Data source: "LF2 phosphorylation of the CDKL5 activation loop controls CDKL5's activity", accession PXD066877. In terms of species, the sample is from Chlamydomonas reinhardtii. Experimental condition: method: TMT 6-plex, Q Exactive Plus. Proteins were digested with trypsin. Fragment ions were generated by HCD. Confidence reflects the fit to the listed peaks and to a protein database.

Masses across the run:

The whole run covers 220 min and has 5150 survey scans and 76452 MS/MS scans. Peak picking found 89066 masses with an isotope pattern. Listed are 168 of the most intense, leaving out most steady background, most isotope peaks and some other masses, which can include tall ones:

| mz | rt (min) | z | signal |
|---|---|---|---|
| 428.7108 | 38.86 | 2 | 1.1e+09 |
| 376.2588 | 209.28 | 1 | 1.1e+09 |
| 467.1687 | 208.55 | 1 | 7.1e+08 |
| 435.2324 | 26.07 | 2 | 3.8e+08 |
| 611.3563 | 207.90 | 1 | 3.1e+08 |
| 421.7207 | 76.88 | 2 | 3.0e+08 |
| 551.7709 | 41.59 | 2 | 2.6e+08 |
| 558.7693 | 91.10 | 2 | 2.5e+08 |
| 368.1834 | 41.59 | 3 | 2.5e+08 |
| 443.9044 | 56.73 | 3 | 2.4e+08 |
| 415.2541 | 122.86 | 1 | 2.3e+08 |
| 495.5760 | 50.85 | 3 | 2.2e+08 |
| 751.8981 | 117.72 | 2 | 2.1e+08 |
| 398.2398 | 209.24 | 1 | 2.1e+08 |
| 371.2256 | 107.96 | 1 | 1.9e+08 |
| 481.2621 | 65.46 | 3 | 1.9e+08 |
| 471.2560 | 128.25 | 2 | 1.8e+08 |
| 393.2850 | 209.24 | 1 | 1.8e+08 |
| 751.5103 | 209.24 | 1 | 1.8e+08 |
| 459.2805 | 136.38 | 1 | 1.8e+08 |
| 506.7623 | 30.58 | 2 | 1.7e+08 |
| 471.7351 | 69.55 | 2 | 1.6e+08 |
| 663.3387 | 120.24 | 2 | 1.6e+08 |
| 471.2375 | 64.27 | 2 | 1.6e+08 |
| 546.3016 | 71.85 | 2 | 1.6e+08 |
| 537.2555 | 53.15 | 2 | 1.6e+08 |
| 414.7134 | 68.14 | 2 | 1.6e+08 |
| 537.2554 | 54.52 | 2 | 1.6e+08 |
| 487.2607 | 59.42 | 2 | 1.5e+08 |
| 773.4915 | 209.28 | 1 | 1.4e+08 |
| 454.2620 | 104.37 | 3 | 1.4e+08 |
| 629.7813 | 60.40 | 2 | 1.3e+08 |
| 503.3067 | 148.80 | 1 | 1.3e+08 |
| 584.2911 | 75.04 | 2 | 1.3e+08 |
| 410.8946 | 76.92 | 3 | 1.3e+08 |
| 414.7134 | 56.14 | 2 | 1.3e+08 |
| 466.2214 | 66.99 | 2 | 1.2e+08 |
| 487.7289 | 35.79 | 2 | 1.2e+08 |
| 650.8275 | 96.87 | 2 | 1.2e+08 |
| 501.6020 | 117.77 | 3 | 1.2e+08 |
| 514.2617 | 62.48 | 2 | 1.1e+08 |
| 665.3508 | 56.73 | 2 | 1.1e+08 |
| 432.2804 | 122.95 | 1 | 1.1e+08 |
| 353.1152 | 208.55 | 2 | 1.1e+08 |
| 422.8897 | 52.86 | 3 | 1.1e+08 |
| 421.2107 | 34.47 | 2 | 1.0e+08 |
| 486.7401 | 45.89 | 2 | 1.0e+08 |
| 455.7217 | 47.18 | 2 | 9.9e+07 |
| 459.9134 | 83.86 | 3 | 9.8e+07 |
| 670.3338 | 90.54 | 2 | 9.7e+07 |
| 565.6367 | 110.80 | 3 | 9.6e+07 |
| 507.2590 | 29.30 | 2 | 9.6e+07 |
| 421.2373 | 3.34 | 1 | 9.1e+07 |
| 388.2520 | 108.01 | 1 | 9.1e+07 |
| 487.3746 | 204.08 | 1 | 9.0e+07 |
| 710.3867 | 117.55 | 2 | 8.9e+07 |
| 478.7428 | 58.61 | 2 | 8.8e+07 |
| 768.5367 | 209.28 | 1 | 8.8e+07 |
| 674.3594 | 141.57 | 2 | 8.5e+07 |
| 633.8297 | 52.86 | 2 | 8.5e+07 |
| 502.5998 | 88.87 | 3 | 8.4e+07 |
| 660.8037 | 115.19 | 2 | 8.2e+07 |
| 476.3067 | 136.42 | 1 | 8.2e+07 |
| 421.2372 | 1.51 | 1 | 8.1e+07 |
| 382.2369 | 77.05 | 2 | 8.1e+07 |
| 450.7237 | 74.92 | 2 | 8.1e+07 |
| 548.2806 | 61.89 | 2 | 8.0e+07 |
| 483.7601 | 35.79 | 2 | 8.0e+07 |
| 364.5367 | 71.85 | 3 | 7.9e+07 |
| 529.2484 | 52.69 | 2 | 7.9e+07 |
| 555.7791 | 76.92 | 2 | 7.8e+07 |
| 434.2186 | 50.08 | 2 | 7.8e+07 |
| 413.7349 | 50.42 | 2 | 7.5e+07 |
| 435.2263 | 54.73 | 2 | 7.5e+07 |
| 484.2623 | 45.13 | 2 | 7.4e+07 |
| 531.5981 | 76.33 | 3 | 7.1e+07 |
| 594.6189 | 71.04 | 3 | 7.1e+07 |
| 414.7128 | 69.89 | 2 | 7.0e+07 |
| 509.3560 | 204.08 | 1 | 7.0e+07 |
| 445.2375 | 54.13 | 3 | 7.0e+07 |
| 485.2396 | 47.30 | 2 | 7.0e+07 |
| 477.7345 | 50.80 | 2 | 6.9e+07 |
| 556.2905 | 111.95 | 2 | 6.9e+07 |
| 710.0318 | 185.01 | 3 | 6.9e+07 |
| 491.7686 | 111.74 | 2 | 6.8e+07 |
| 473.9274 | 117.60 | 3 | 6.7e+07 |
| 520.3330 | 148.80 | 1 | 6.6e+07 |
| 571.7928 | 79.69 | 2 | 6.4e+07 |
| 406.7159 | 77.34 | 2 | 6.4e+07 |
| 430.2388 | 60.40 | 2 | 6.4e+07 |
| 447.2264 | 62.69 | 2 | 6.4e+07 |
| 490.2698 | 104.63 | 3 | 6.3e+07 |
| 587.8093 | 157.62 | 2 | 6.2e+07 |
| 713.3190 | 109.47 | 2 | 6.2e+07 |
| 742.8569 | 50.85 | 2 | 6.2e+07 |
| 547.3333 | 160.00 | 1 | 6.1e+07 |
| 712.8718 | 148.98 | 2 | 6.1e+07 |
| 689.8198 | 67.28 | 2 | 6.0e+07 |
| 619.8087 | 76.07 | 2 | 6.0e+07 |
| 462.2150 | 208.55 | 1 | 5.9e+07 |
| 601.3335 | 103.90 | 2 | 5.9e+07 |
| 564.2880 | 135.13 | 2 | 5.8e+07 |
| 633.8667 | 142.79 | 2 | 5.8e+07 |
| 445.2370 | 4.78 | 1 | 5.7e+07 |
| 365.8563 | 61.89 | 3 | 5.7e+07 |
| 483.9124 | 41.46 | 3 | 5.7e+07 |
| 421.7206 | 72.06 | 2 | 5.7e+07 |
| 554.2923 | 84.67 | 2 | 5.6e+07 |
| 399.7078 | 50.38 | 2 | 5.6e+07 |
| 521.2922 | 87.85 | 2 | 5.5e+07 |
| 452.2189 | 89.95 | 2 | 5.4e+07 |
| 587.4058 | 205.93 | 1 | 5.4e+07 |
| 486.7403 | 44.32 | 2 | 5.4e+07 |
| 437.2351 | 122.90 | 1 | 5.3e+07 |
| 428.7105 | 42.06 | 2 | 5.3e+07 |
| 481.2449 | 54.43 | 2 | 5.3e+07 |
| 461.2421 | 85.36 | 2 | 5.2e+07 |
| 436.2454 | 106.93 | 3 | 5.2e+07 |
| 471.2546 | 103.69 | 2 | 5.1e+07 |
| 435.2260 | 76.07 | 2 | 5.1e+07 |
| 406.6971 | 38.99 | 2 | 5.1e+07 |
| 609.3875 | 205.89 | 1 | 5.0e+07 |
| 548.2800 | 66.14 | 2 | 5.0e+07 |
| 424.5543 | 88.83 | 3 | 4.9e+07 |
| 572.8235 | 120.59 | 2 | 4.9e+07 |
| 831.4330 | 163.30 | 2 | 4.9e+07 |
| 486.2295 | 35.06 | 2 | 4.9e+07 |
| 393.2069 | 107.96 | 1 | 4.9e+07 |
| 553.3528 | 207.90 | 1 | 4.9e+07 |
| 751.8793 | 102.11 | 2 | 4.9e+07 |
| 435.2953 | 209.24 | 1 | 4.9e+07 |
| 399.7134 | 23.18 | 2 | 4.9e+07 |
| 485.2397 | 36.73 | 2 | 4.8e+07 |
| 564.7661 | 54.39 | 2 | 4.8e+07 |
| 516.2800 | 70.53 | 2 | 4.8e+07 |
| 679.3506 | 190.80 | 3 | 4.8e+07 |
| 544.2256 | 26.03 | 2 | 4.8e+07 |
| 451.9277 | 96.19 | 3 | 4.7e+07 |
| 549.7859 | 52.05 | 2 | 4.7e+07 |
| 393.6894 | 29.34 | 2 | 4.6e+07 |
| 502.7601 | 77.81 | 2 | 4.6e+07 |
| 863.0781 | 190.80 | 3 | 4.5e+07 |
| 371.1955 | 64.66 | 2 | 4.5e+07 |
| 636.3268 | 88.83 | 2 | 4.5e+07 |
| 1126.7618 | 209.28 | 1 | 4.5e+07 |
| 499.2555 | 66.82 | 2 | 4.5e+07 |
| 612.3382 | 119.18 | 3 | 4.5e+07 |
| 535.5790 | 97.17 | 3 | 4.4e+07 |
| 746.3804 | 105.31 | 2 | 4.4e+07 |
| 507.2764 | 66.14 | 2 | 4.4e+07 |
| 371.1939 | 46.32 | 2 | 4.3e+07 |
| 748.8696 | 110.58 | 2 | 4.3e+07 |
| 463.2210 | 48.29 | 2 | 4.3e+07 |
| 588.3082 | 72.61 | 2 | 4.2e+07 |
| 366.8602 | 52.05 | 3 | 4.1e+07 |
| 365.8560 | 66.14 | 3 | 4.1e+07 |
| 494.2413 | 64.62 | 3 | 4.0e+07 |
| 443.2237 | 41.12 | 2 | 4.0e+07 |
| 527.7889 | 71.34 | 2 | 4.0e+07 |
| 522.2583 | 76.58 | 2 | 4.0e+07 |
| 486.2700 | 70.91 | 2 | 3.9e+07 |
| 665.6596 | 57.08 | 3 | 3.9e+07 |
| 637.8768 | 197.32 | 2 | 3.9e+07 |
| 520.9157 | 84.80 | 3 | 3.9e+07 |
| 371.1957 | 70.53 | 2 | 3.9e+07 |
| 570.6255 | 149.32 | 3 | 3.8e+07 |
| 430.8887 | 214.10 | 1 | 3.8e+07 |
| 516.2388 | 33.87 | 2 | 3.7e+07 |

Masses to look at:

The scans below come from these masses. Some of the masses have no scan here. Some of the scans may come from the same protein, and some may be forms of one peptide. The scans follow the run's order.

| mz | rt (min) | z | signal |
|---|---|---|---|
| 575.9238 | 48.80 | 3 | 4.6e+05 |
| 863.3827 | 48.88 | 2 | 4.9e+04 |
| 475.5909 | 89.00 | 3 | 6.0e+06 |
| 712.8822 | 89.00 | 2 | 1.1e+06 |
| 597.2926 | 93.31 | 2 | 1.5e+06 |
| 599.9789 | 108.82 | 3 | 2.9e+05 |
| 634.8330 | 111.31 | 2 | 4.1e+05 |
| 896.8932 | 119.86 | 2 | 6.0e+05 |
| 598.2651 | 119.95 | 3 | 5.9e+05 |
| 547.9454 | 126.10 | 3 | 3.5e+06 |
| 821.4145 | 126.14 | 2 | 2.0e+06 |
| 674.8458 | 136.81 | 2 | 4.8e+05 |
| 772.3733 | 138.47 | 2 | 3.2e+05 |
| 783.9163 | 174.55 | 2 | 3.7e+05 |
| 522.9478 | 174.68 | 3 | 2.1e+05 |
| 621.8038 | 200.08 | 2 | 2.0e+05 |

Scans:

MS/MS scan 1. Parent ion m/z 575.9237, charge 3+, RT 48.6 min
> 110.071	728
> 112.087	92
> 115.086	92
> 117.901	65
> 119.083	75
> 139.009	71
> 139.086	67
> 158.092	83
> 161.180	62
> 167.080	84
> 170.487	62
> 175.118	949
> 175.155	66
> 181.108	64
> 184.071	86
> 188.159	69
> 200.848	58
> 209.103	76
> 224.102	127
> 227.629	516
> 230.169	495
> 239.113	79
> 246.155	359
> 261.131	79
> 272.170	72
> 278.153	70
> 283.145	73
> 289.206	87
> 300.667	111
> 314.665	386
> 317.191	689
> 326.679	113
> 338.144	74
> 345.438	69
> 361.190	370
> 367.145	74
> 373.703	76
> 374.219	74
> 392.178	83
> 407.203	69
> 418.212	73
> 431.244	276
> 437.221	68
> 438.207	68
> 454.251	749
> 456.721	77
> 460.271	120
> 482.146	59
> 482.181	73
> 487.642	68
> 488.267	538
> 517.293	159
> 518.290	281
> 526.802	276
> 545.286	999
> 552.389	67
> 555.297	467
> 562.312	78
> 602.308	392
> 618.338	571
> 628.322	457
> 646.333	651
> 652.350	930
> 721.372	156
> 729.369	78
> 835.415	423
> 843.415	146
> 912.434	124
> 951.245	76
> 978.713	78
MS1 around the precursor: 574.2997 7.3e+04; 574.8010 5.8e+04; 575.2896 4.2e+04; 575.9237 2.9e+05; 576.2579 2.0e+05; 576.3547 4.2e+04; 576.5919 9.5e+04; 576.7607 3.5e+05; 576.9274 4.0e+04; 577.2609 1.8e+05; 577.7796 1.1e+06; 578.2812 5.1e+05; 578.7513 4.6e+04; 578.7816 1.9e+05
What it could be:
  [+229.1629]-SGGGGTM[+15.9949]NS[+79.9663]PTHAAR: very strong
Source protein: Uncharacterized protein (CHLRE_03g174800v5, A0A2K3DXC2)
Interpreted peaks: Imm-H = 110.071, Imm-R-NH3 = 112.087, y1-NH3 = 158.092, y1 = 175.118, int HA-CO = 181.108, int HA = 209.103, y4++ = 227.629, whole tag = 230.169, int TH = 239.113, y2 = 246.155, y5++ = 278.153, a1 = 289.206, y3 = 317.191, y6++ = 326.679, y7-H3PO4++ = 361.190, b2 = 374.219, int PTHA = 407.203, y8-H3PO4++ = 418.212, b3 = 431.244, y4-NH3 = 437.221, y4 = 454.251, a4 = 460.271, b4 = 488.267, a5 = 517.293, b5 = 545.286, y5 = 555.297, a6 = 618.338, b6-H2O = 628.322, b6 = 646.333, y6 = 652.350, y7-H3PO4 = 721.372, b7-CH4SO = 729.369, y8-H3PO4 = 835.415, b8-CH4SO = 843.415

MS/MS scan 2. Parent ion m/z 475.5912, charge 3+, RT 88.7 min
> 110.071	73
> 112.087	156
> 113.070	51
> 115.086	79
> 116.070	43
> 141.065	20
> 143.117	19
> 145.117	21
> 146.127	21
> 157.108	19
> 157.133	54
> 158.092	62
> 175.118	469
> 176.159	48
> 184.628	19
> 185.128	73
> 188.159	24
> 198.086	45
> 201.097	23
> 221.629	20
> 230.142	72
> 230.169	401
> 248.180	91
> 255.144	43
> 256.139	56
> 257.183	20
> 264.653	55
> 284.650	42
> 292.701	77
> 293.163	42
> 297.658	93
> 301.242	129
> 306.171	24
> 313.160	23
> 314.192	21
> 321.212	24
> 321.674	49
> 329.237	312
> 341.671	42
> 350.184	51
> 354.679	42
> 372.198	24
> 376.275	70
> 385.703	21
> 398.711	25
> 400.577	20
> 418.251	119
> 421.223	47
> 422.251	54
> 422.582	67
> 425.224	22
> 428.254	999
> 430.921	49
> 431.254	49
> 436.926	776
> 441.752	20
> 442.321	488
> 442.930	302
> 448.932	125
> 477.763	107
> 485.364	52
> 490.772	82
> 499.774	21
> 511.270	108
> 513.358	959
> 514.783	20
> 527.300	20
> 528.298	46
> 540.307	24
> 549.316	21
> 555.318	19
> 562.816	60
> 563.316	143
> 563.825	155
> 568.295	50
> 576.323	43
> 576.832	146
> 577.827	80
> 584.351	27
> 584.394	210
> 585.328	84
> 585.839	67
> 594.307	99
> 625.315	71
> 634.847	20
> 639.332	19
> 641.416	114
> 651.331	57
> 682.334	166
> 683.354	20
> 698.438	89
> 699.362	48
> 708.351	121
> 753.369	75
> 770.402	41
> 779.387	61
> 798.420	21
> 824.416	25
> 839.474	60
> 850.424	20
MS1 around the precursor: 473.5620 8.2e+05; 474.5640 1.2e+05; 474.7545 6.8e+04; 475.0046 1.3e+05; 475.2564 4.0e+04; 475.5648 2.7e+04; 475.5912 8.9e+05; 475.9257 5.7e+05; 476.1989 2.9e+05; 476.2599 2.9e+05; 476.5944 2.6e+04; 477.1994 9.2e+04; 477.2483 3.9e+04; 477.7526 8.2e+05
What it could be:
  [+229.1629]-VLAAGGTS[+79.9663]QRR: very strong
Source protein: Uncharacterized protein (CHLRE_03g174800v5, A0A2K3DXC2)
Interpreted peaks: Imm-R-NH3 = 112.087, y1-H2O = 157.108, y1-NH3 = 158.092, y1 = 175.118, y3-NH3++ = 221.629, y3++ = 230.142, whole tag = 230.169, y4-H3PO4++ = 264.653, a1 = 301.242, y2-NH3 = 314.192, b1 = 329.237, y7-H3PO4++ = 372.198, b2 = 442.321, p-H3PO4+++ = 442.930, a3 = 485.364, y10-H3PO4++ = 499.774, b3 = 513.358, y4-H3PO4 = 528.298, b10-H3PO4++ = 576.832, b4 = 584.394, b5 = 641.416, b6 = 698.438

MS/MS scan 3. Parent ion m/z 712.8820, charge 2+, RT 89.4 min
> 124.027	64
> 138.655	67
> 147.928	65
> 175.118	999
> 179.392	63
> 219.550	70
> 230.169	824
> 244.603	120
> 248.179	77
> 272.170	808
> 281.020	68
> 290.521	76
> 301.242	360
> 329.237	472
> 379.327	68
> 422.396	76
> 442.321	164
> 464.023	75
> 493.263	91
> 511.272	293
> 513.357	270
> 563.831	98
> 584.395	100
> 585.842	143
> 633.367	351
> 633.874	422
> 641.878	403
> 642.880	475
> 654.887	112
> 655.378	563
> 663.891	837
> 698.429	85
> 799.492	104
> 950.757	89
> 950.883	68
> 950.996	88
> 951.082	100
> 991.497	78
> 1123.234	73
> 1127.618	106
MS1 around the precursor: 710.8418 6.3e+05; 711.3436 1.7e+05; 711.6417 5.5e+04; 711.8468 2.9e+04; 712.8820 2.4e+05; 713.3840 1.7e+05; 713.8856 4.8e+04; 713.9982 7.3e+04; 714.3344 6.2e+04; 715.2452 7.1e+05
Same neutral mass as scan 2, in a different charge state. The peaks in common include scan 2's b1, b2, b3, b4 and y1.
What it could be:
  [+229.1629]-VLAAGGTS[+79.9663]QRR: strong
  [+229.1629]-VLAAGGT[+79.9663]SQRR: very weak
Source protein: Uncharacterized protein (CHLRE_03g174800v5, A0A2K3DXC2)
Interpreted peaks (top candidate): y1 = 175.118, whole tag = 230.169, a1 = 301.242, b1 = 329.237, b2 = 442.321, b3 = 513.357, b4 = 584.395, p-H3PO4++ = 663.891, b7 = 799.492

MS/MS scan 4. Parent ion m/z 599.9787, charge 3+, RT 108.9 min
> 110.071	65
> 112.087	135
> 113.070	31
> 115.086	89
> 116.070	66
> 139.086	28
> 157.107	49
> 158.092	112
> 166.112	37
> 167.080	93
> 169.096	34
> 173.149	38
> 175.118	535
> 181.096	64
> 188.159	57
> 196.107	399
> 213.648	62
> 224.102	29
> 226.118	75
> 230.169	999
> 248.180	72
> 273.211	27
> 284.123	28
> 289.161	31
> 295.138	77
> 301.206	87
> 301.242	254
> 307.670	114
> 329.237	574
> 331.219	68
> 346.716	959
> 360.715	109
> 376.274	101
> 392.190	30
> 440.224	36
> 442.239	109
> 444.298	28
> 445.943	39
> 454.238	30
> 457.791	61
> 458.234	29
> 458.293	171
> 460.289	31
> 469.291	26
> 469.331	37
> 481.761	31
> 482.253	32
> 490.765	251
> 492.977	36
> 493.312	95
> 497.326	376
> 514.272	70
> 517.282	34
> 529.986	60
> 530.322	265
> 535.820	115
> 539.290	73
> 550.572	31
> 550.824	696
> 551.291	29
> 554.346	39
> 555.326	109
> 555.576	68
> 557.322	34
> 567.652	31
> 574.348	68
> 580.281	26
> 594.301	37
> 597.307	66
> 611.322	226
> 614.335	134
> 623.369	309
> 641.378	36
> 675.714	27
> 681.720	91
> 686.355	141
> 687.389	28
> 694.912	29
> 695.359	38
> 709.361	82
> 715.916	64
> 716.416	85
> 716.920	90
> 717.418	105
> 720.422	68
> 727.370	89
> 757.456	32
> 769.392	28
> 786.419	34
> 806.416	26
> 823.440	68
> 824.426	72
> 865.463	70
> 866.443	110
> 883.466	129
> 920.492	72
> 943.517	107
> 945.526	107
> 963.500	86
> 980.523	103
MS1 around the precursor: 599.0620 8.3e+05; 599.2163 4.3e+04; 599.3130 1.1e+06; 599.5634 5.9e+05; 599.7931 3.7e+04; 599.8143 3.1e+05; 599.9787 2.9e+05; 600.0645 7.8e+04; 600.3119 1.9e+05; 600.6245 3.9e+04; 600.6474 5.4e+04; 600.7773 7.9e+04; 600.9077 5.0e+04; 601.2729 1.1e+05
What it could be:
  [+229.1629]-VPAGS[+79.9663]PPPTAPGERR: very strong
Source protein: Uncharacterized protein (CHLRE_03g174800v5, A0A2K3DXC2)
Interpreted peaks: Imm-R-NH3 = 112.087, y1-H2O = 157.107, y1-NH3 = 158.092, y2++ = 166.112, y1 = 175.118, int PAG = 226.118, whole tag = 230.169, int PGE = 284.123, a1 = 301.242, y5++ = 307.670, b1 = 329.237, y2 = 331.219, int PGER = 440.224, y8++ = 442.239, a3 = 469.331, y9-H2O++ = 481.761, y9-NH3++ = 482.253, y9++ = 490.765, b3 = 497.326, y4 = 517.282, y10++ = 539.290, b4 = 554.346, p-NH3+++ = 594.301, y5-NH3 = 597.307, y5 = 614.335, b5-H3PO4 = 623.369, y14-H3PO4++ = 686.355, b6-H3PO4 = 720.422, y7-NH3 = 769.392, y7 = 786.419, y8-H2O = 865.463, y8-NH3 = 866.443, y8 = 883.466, y9-NH3 = 963.500, y9 = 980.523

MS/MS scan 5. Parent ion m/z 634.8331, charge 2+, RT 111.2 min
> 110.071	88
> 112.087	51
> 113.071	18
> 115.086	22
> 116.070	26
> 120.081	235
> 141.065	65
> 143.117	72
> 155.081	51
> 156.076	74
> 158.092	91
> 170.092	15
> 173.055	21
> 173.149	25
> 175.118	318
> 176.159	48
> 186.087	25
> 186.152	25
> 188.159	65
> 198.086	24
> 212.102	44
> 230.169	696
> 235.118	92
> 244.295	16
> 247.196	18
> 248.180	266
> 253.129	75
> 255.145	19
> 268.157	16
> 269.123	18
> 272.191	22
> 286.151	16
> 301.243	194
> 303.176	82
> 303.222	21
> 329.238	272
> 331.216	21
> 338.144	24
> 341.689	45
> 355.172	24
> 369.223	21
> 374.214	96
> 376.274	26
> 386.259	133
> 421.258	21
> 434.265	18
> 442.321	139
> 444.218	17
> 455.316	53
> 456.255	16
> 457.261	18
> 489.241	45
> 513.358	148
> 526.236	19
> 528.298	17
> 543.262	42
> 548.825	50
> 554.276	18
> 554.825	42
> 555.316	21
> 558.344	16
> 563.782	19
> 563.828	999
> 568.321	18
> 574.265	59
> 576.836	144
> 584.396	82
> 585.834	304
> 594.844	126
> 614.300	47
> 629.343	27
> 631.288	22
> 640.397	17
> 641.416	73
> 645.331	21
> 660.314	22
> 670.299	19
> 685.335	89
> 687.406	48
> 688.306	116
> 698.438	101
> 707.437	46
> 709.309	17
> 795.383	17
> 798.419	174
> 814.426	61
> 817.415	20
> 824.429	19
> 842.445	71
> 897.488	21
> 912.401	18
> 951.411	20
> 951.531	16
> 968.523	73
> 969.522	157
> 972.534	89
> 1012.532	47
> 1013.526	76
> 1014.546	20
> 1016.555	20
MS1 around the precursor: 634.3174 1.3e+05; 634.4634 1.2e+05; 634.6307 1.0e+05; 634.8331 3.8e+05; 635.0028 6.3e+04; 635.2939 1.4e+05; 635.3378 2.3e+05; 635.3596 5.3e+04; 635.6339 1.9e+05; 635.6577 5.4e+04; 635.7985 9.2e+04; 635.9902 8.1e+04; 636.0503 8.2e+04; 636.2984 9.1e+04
Compared with scan 3, this peptide measures about 156.10 Da lighter. Recurring here: scan 3's b1, b2, b3, b4 and y1.
What it could be:
  [+229.1629]-VLAAGGTS[+79.9663]QR: moderate
  [+229.1629]-VLAAGGT[+79.9663]SQR: very weak
Source protein: Uncharacterized protein (CHLRE_03g174800v5, A0A2K3DXC2)
Interpreted peaks (top candidate): Imm-R-NH3 = 112.087, y1-NH3 = 158.092, y1 = 175.118, int AGG = 186.087, whole tag = 230.169, y2-NH3 = 286.151, a1 = 301.243, y2 = 303.176, b1 = 329.238, b2 = 442.321, b3 = 513.358, b4 = 584.396, b5 = 641.416, b6 = 698.438, y9-H3PO4 = 842.445

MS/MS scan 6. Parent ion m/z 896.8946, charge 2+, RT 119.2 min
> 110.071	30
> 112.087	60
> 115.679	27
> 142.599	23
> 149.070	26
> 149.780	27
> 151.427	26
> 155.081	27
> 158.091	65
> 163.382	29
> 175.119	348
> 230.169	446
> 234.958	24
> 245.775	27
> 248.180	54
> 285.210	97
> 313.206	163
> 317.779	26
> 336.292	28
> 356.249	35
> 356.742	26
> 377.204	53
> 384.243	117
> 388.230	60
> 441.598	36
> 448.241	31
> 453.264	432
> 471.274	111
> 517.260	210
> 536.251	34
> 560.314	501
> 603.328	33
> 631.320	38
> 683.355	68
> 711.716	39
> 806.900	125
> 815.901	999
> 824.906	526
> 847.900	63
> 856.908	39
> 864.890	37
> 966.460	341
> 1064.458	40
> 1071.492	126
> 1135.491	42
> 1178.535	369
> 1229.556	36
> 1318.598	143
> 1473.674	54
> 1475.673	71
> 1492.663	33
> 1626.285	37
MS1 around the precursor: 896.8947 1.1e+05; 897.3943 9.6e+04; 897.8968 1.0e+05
What it could be:
  [+229.1629]-M[+15.9949]AS[+79.9663]PDQYDATAAAR: very strong
Source protein: Uncharacterized protein (CHLRE_03g174800v5, A0A2K3DXC2)
Interpreted peaks: Imm-R-NH3 = 112.087, y1-NH3 = 158.091, y1 = 175.119, whole tag = 230.169, b1 = 377.204, b2-CH4SO = 384.243, y4 = 388.230, b2 = 448.241, b3-H3PO4 = 517.260, y6 = 560.314, p-H3PO4++ = 847.900, p-CH4SO++ = 864.890, y9 = 966.460, y10-NH3 = 1064.458, b8-H3PO4 = 1135.491, y11 = 1178.535, y13-H3PO4 = 1318.598

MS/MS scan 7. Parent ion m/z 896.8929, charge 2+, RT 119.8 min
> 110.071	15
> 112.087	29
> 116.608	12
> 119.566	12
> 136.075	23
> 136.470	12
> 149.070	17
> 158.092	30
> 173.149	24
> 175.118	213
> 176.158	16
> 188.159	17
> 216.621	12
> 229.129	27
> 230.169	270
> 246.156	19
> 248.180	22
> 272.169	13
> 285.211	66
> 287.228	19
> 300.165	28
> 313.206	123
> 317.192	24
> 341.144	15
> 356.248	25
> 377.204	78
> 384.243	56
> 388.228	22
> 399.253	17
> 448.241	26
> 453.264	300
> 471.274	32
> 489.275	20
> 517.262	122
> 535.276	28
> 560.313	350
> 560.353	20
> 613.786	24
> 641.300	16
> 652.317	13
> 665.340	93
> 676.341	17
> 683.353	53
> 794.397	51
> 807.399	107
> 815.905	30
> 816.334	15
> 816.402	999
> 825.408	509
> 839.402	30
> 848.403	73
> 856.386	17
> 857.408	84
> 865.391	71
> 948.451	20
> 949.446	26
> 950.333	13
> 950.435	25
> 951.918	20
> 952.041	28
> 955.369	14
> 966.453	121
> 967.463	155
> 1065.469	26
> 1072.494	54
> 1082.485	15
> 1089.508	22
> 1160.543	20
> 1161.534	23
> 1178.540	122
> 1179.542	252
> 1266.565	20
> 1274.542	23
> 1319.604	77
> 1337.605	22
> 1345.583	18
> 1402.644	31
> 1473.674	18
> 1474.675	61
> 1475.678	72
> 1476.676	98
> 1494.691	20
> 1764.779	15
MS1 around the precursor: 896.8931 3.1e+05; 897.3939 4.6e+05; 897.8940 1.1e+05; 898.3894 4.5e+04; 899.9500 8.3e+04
The same precursor as scan 6. Shared peaks include scan 6's b1, b2, y1, y4, y6, y9 and y11.
What it could be:
  [+229.1629]-M[+15.9949]AS[+79.9663]PDQYDATAAAR: very strong
Source protein: Uncharacterized protein (CHLRE_03g174800v5, A0A2K3DXC2)
Interpreted peaks: Imm-R-NH3 = 112.087, Imm-Y = 136.075, y1-NH3 = 158.092, y1 = 175.118, y2-NH3 = 229.129, whole tag = 230.169, y2 = 246.156, y3-NH3 = 300.165, y3 = 317.192, int PDQ = 341.144, b1 = 377.204, b2-CH4SO = 384.243, y4 = 388.228, b2 = 448.241, y5 = 489.275, b3-H3PO4 = 517.262, y6 = 560.313, y9-H2O = 948.451, b6 = 955.369, y9 = 966.453, y11 = 1178.540

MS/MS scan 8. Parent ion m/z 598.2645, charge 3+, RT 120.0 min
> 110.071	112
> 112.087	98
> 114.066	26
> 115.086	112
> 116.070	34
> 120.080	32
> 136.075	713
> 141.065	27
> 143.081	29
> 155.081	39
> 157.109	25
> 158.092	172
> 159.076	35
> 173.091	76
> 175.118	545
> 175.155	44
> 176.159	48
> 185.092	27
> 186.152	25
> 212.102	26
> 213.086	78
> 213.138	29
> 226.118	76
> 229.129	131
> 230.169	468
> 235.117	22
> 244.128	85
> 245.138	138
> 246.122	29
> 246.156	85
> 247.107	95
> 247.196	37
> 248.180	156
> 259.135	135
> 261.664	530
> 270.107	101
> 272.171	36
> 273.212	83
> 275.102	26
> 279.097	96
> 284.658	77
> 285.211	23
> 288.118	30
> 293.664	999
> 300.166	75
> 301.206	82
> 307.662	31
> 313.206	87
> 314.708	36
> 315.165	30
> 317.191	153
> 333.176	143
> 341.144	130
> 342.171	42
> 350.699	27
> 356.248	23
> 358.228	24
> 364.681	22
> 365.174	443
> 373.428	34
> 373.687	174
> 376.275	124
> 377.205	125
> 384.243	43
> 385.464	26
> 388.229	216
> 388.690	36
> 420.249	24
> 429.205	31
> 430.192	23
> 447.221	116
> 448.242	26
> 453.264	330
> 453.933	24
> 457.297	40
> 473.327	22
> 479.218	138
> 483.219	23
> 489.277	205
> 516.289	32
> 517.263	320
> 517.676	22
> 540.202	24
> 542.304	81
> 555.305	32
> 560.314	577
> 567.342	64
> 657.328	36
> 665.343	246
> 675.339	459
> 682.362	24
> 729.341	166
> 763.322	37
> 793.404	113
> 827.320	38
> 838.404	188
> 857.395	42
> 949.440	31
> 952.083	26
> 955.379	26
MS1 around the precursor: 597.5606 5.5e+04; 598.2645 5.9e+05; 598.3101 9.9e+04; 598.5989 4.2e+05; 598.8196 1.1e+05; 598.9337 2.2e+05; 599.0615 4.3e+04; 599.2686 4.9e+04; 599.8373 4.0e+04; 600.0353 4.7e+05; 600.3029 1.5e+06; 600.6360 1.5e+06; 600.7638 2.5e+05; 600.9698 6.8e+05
The same neutral mass as scan 7, at another charge and at about the same time. Shared peaks include that scan's b2, b6, y1, y2, y3, y4, y5 and y6.
What it could be:
  [+229.1629]-M[+15.9949]AS[+79.9663]PDQYDATAAAR: very strong
Source protein: Uncharacterized protein (CHLRE_03g174800v5, A0A2K3DXC2)
Interpreted peaks: Imm-R-NH3 = 112.087, Imm-Y = 136.075, y1-H2O = 157.109, y1-NH3 = 158.092, y1 = 175.118, int ATA-H2O = 226.118, y2-NH3 = 229.129, whole tag = 230.169, int ATA = 244.128, y2 = 246.156, int DAT-H2O = 270.107, int DAT = 288.118, y3-NH3 = 300.166, int ATAA = 315.165, y3 = 317.191, int PDQ = 341.144, b1 = 377.205, b2-CH4SO = 384.243, y4 = 388.229, a2 = 420.249, b2 = 448.242, y5 = 489.277, b3-H3PO4 = 517.263, y6-H2O = 542.304, y6 = 560.314, y7-H2O = 657.328, y7 = 675.339, b5-H3PO4 = 729.341, b5-CH4SO = 763.322, b5 = 827.320, y8 = 838.404, b6-H3PO4 = 857.395, y9-NH3 = 949.440, b6 = 955.379

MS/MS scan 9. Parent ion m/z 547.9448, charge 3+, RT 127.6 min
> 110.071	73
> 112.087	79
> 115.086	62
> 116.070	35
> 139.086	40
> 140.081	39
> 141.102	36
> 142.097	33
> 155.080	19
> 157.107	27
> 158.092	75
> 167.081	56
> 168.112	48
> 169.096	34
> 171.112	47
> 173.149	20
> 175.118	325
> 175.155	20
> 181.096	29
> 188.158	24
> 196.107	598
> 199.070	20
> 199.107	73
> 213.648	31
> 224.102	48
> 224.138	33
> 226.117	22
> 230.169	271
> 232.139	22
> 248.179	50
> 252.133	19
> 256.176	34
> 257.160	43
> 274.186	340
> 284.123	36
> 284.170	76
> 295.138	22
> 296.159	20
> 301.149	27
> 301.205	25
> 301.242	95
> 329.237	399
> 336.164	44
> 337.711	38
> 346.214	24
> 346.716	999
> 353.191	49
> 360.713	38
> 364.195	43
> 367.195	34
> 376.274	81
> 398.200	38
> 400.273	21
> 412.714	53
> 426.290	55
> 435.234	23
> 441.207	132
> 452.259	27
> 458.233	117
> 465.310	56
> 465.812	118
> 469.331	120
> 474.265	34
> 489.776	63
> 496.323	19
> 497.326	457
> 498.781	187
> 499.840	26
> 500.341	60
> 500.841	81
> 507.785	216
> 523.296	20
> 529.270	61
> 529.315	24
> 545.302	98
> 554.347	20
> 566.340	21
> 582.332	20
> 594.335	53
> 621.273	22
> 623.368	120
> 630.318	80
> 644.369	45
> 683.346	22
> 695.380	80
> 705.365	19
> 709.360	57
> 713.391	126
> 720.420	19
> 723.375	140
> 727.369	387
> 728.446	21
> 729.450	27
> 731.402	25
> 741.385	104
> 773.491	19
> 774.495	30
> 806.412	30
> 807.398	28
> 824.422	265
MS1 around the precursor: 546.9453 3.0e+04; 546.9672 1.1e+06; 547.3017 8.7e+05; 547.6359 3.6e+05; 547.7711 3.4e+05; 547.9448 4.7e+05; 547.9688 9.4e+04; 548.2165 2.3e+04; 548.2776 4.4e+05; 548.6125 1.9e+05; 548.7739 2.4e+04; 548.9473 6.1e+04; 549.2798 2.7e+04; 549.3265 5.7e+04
Against scan 4, this peptide measures about 156.10 Da lighter. Recurring here: that scan's b1, b3, b4 and y1. Moved by the same mass, divided by the ion's charge: scan 4's y5 to 458.233 (y4 here), y7 to 630.318 (y6 here), y8 to 727.369 (y7 here), y9 to 824.422 (y8 here), y9++ to 412.714 (y8++ here).
What it could be:
  [+229.1629]-VPAGS[+79.9663]PPPTAPGER: very strong
Source protein: Uncharacterized protein (CHLRE_03g174800v5, A0A2K3DXC2)
Interpreted peaks: Imm-R-NH3 = 112.087, y1-H2O = 157.107, y1-NH3 = 158.092, y1 = 175.118, y3++ = 181.096, int PAG = 226.117, whole tag = 230.169, int PGE = 284.123, int PPT = 296.159, a1 = 301.242, b1 = 329.237, int PPTA = 367.195, y8++ = 412.714, b2 = 426.290, y4-NH3 = 441.207, y4 = 458.233, a3 = 469.331, b3 = 497.326, y5 = 529.270, b4 = 554.347, b5-H3PO4 = 623.368, y6 = 630.318, y7-H2O = 709.360, b6-H3PO4 = 720.420, y7 = 727.369, y8-H2O = 806.412, y8-NH3 = 807.398, y8 = 824.422

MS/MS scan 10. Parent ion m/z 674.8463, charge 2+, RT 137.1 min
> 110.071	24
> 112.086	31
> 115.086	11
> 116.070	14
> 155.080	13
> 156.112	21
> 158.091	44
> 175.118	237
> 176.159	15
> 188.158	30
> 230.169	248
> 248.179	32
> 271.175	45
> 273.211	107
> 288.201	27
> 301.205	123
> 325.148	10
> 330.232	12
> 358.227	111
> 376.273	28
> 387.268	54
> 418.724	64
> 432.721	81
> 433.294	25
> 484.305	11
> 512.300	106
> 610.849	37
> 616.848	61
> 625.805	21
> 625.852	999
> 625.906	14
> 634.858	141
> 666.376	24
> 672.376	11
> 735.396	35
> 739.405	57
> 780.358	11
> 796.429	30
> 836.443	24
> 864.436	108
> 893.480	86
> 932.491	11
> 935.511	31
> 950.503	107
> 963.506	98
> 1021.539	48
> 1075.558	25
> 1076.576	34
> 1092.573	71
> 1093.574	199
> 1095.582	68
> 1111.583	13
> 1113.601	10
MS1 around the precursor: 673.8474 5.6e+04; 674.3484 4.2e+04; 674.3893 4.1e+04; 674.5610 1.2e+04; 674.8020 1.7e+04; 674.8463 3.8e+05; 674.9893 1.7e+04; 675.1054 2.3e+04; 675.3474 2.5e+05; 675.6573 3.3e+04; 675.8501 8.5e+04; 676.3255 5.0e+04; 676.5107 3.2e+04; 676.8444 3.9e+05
What it could be:
  [+229.1629]-AGPGPGS[+79.9663]EVLR: very strong
Source protein: Uncharacterized protein (CHLRE_03g174800v5, A0A2K3DXC2)
Interpreted peaks: Imm-R-NH3 = 112.086, int GP = 155.080, y1-NH3 = 158.091, y1 = 175.118, whole tag = 230.169, y2-NH3 = 271.175, a1 = 273.211, y2 = 288.201, b1 = 301.205, a2 = 330.232, b2 = 358.227, y3 = 387.268, a4 = 484.305, b4 = 512.300, p-H3PO4++ = 625.852, b6 = 666.376, b7-H3PO4 = 735.396, y7-H3PO4 = 739.405, y8-H3PO4 = 796.429, b8-H3PO4 = 864.436, y9-H3PO4 = 893.480, y10-H3PO4 = 950.503, b9-H3PO4 = 963.506

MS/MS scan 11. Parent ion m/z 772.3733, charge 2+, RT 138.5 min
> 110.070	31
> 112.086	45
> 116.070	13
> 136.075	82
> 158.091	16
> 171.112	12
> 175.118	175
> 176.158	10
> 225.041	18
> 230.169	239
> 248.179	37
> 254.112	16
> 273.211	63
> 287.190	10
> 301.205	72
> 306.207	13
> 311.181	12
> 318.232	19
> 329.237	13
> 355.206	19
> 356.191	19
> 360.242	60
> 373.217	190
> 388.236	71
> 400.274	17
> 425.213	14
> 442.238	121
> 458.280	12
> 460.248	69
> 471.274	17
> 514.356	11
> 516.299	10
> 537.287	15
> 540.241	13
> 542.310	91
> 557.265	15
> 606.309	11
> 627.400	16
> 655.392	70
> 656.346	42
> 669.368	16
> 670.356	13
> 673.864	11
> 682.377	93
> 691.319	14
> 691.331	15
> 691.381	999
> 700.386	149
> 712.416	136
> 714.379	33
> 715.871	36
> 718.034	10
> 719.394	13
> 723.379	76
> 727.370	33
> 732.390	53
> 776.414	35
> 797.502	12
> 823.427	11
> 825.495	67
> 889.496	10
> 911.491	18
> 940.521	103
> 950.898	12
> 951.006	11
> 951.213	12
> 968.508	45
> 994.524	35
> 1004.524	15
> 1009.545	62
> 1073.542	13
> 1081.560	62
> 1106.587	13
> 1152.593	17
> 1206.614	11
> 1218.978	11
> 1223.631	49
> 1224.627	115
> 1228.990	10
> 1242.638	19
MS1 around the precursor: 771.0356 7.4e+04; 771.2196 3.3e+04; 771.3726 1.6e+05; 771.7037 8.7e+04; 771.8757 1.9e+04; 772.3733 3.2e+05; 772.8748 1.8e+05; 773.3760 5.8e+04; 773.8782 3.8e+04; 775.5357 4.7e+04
What it could be:
  [+229.1629]-ASM[+15.9949]ALGIDS[+79.9663]PTR: very strong
Source protein: Uncharacterized protein (CHLRE_03g174800v5, A0A2K3DXC2)
Interpreted peaks: Imm-R-NH3 = 112.086, y1-NH3 = 158.091, y1 = 175.118, whole tag = 230.169, a1 = 273.211, b1 = 301.205, y3-H2O = 355.206, y3-NH3 = 356.191, a2 = 360.242, y3 = 373.217, b2 = 388.236, y4-H3PO4 = 442.238, b3-CH4SO = 471.274, b4-CH4SO = 542.310, y5-H3PO4 = 557.265, b4 = 606.309, b5-CH4SO = 655.392, b6-CH4SO = 712.416, b5 = 719.394, p-H3PO4++ = 723.379, y7-H3PO4 = 727.370, b6 = 776.414, b7-CH4SO = 825.495, b7 = 889.496, y9-H3PO4 = 911.491, b8-CH4SO = 940.521, b8 = 1004.524, b9-H3PO4 = 1073.542

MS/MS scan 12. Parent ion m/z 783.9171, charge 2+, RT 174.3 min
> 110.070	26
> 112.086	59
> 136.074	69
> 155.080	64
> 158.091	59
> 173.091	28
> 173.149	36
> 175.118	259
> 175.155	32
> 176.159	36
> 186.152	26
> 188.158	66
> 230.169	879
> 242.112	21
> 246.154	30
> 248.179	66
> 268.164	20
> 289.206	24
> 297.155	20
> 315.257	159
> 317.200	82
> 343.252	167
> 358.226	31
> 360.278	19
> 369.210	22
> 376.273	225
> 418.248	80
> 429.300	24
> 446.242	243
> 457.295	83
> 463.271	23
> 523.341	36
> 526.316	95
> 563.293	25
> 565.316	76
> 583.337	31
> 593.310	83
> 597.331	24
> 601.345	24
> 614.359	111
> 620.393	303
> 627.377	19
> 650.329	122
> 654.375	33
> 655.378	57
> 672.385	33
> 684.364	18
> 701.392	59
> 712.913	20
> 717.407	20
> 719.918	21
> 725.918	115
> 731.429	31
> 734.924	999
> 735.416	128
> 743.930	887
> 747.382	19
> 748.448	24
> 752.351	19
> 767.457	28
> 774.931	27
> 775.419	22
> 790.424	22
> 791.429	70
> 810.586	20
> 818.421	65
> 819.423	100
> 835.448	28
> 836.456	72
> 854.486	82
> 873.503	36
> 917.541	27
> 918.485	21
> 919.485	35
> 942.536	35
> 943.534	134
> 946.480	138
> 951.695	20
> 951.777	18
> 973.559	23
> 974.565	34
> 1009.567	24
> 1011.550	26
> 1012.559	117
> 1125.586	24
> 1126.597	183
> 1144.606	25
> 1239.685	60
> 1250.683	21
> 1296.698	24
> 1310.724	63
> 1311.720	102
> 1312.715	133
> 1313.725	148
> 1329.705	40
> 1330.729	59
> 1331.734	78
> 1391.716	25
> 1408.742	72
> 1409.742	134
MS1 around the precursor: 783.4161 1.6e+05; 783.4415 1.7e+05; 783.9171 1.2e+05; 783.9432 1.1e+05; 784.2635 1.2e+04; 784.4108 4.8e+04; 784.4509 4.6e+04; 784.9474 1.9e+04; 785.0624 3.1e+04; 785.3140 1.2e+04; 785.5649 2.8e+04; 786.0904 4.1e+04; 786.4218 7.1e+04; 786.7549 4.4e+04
What it could be: no confident match

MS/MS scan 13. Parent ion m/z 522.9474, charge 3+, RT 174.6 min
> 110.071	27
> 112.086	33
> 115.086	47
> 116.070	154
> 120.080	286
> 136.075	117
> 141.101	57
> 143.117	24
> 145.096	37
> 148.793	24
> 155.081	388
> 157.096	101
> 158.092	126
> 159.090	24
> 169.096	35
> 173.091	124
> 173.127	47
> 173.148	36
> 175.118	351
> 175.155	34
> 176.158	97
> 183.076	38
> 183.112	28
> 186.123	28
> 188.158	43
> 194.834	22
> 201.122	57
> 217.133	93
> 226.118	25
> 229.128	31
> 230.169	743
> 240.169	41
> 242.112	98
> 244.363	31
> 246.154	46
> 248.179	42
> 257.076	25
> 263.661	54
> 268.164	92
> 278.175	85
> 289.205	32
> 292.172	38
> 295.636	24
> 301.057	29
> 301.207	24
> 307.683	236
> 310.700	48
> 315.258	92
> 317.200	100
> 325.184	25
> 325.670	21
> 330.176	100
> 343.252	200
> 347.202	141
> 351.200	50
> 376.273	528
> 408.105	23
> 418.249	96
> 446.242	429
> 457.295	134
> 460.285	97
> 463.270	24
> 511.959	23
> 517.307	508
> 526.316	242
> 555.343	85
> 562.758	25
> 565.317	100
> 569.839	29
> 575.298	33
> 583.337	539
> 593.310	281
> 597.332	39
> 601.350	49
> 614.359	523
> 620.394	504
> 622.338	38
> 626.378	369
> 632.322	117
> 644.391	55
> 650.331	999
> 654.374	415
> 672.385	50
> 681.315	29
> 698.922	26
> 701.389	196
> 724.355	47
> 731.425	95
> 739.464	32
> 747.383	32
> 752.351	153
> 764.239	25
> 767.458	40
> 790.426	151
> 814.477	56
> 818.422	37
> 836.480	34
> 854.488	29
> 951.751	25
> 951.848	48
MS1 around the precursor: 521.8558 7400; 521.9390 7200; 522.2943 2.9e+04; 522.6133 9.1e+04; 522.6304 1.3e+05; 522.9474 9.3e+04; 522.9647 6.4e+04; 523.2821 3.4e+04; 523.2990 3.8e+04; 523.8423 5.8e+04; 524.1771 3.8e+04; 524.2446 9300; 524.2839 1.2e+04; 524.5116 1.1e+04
What it could be:
  [+229.1629]-SEFMRLQAEAR: weak
Source protein: GRIP domain-containing protein (CHLRE_12g495800v5, A0A2K3D1Z8), if the peptide is right
Interpreted peaks: Imm-R-NH3 = 112.086, Imm-F = 120.080, y1-NH3 = 158.092, y1 = 175.118, y2-NH3 = 229.128, whole tag = 230.169, y2 = 246.154, a1 = 289.205, b1 = 317.200, a2 = 418.249, b2 = 446.242, a3 = 565.317, b3-H2O = 575.298, b3 = 593.310, b4 = 724.355
Likely also present: [+229.1629]-SEFGPAQPFK[+229.1629], charge 3, m/z 522.63; its peaks: y1 = 376.273, y3 = 620.394, b4 = 650.331, b5 = 747.383, b6 = 818.422

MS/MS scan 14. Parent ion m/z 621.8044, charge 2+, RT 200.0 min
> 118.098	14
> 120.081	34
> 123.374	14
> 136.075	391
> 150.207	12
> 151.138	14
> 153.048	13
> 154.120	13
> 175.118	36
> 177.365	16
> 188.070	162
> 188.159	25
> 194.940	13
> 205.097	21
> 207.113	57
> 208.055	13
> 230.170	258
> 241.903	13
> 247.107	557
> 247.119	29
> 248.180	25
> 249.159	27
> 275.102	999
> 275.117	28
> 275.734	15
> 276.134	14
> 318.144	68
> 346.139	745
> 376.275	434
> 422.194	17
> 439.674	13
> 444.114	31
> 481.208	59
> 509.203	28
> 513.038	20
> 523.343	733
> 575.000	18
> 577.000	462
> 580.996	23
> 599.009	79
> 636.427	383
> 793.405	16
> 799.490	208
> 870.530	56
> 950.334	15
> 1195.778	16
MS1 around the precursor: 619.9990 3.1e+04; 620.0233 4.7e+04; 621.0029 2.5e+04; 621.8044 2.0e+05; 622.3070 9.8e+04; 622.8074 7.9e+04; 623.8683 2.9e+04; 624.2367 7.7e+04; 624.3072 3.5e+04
What it could be:
  [+42.0106]-S[+79.9663]YAYLFK[+229.1629]: very strong
Source protein: GTP-binding protein YPTC4 (YPTC4, Q39570)
Interpreted peaks: Imm-F = 120.081, Imm-Y = 136.075, whole tag = 230.170, b2-H3PO4 = 275.102, b3-H3PO4 = 346.139, y1 = 376.275, b3 = 444.114, b4-H3PO4 = 509.203, y2 = 523.343, y3 = 636.427, y4 = 799.490, y5 = 870.530

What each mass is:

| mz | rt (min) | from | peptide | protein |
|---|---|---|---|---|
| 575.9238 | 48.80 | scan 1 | [+229.1629]-SGGGGTM[+15.9949]NS[+79.9663]PTHAAR | Uncharacterized protein (A0A2K3DXC2) |
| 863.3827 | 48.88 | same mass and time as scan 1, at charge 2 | [+229.1629]-SGGGGTM[+15.9949]NS[+79.9663]PTHAAR | Uncharacterized protein (A0A2K3DXC2) |
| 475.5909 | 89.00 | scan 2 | [+229.1629]-VLAAGGTS[+79.9663]QRR | Uncharacterized protein (A0A2K3DXC2) |
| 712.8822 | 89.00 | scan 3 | [+229.1629]-VLAAGGTS[+79.9663]QRR (site uncertain) | Uncharacterized protein (A0A2K3DXC2) |
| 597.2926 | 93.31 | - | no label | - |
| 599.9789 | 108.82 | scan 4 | [+229.1629]-VPAGS[+79.9663]PPPTAPGERR | Uncharacterized protein (A0A2K3DXC2) |
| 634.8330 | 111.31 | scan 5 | [+229.1629]-VLAAGGTS[+79.9663]QR (site uncertain) | Uncharacterized protein (A0A2K3DXC2) |
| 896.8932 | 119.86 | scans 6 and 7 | [+229.1629]-M[+15.9949]AS[+79.9663]PDQYDATAAAR | Uncharacterized protein (A0A2K3DXC2) |
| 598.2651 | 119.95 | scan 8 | [+229.1629]-M[+15.9949]AS[+79.9663]PDQYDATAAAR | Uncharacterized protein (A0A2K3DXC2) |
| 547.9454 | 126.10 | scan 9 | [+229.1629]-VPAGS[+79.9663]PPPTAPGER | Uncharacterized protein (A0A2K3DXC2) |
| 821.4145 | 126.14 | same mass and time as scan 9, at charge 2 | [+229.1629]-VPAGS[+79.9663]PPPTAPGER | Uncharacterized protein (A0A2K3DXC2) |
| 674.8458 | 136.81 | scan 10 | [+229.1629]-AGPGPGS[+79.9663]EVLR | Uncharacterized protein (A0A2K3DXC2) |
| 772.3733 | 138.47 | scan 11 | [+229.1629]-ASM[+15.9949]ALGIDS[+79.9663]PTR | Uncharacterized protein (A0A2K3DXC2) |
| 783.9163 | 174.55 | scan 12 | no label | - |
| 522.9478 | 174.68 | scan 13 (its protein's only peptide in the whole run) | [+229.1629]-SEFMRLQAEAR (only a guess) | GRIP domain-containing protein (A0A2K3D1Z8), if the peptide is right (rests on one peptide) |
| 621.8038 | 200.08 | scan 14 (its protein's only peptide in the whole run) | [+42.0106]-S[+79.9663]YAYLFK[+229.1629] | YPTC4 (rests on one peptide) |

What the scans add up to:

- Scans 1, 2, 3, 4, 5, 6, 7, 8, 9, 10 and 11: 8 peptides of Uncharacterized protein (CHLRE_03g174800v5, A0A2K3DXC2). These scans cover residues 88-101, 265-275, 292-302, 320-334, 624-635 and 669-683 of its 887 residues.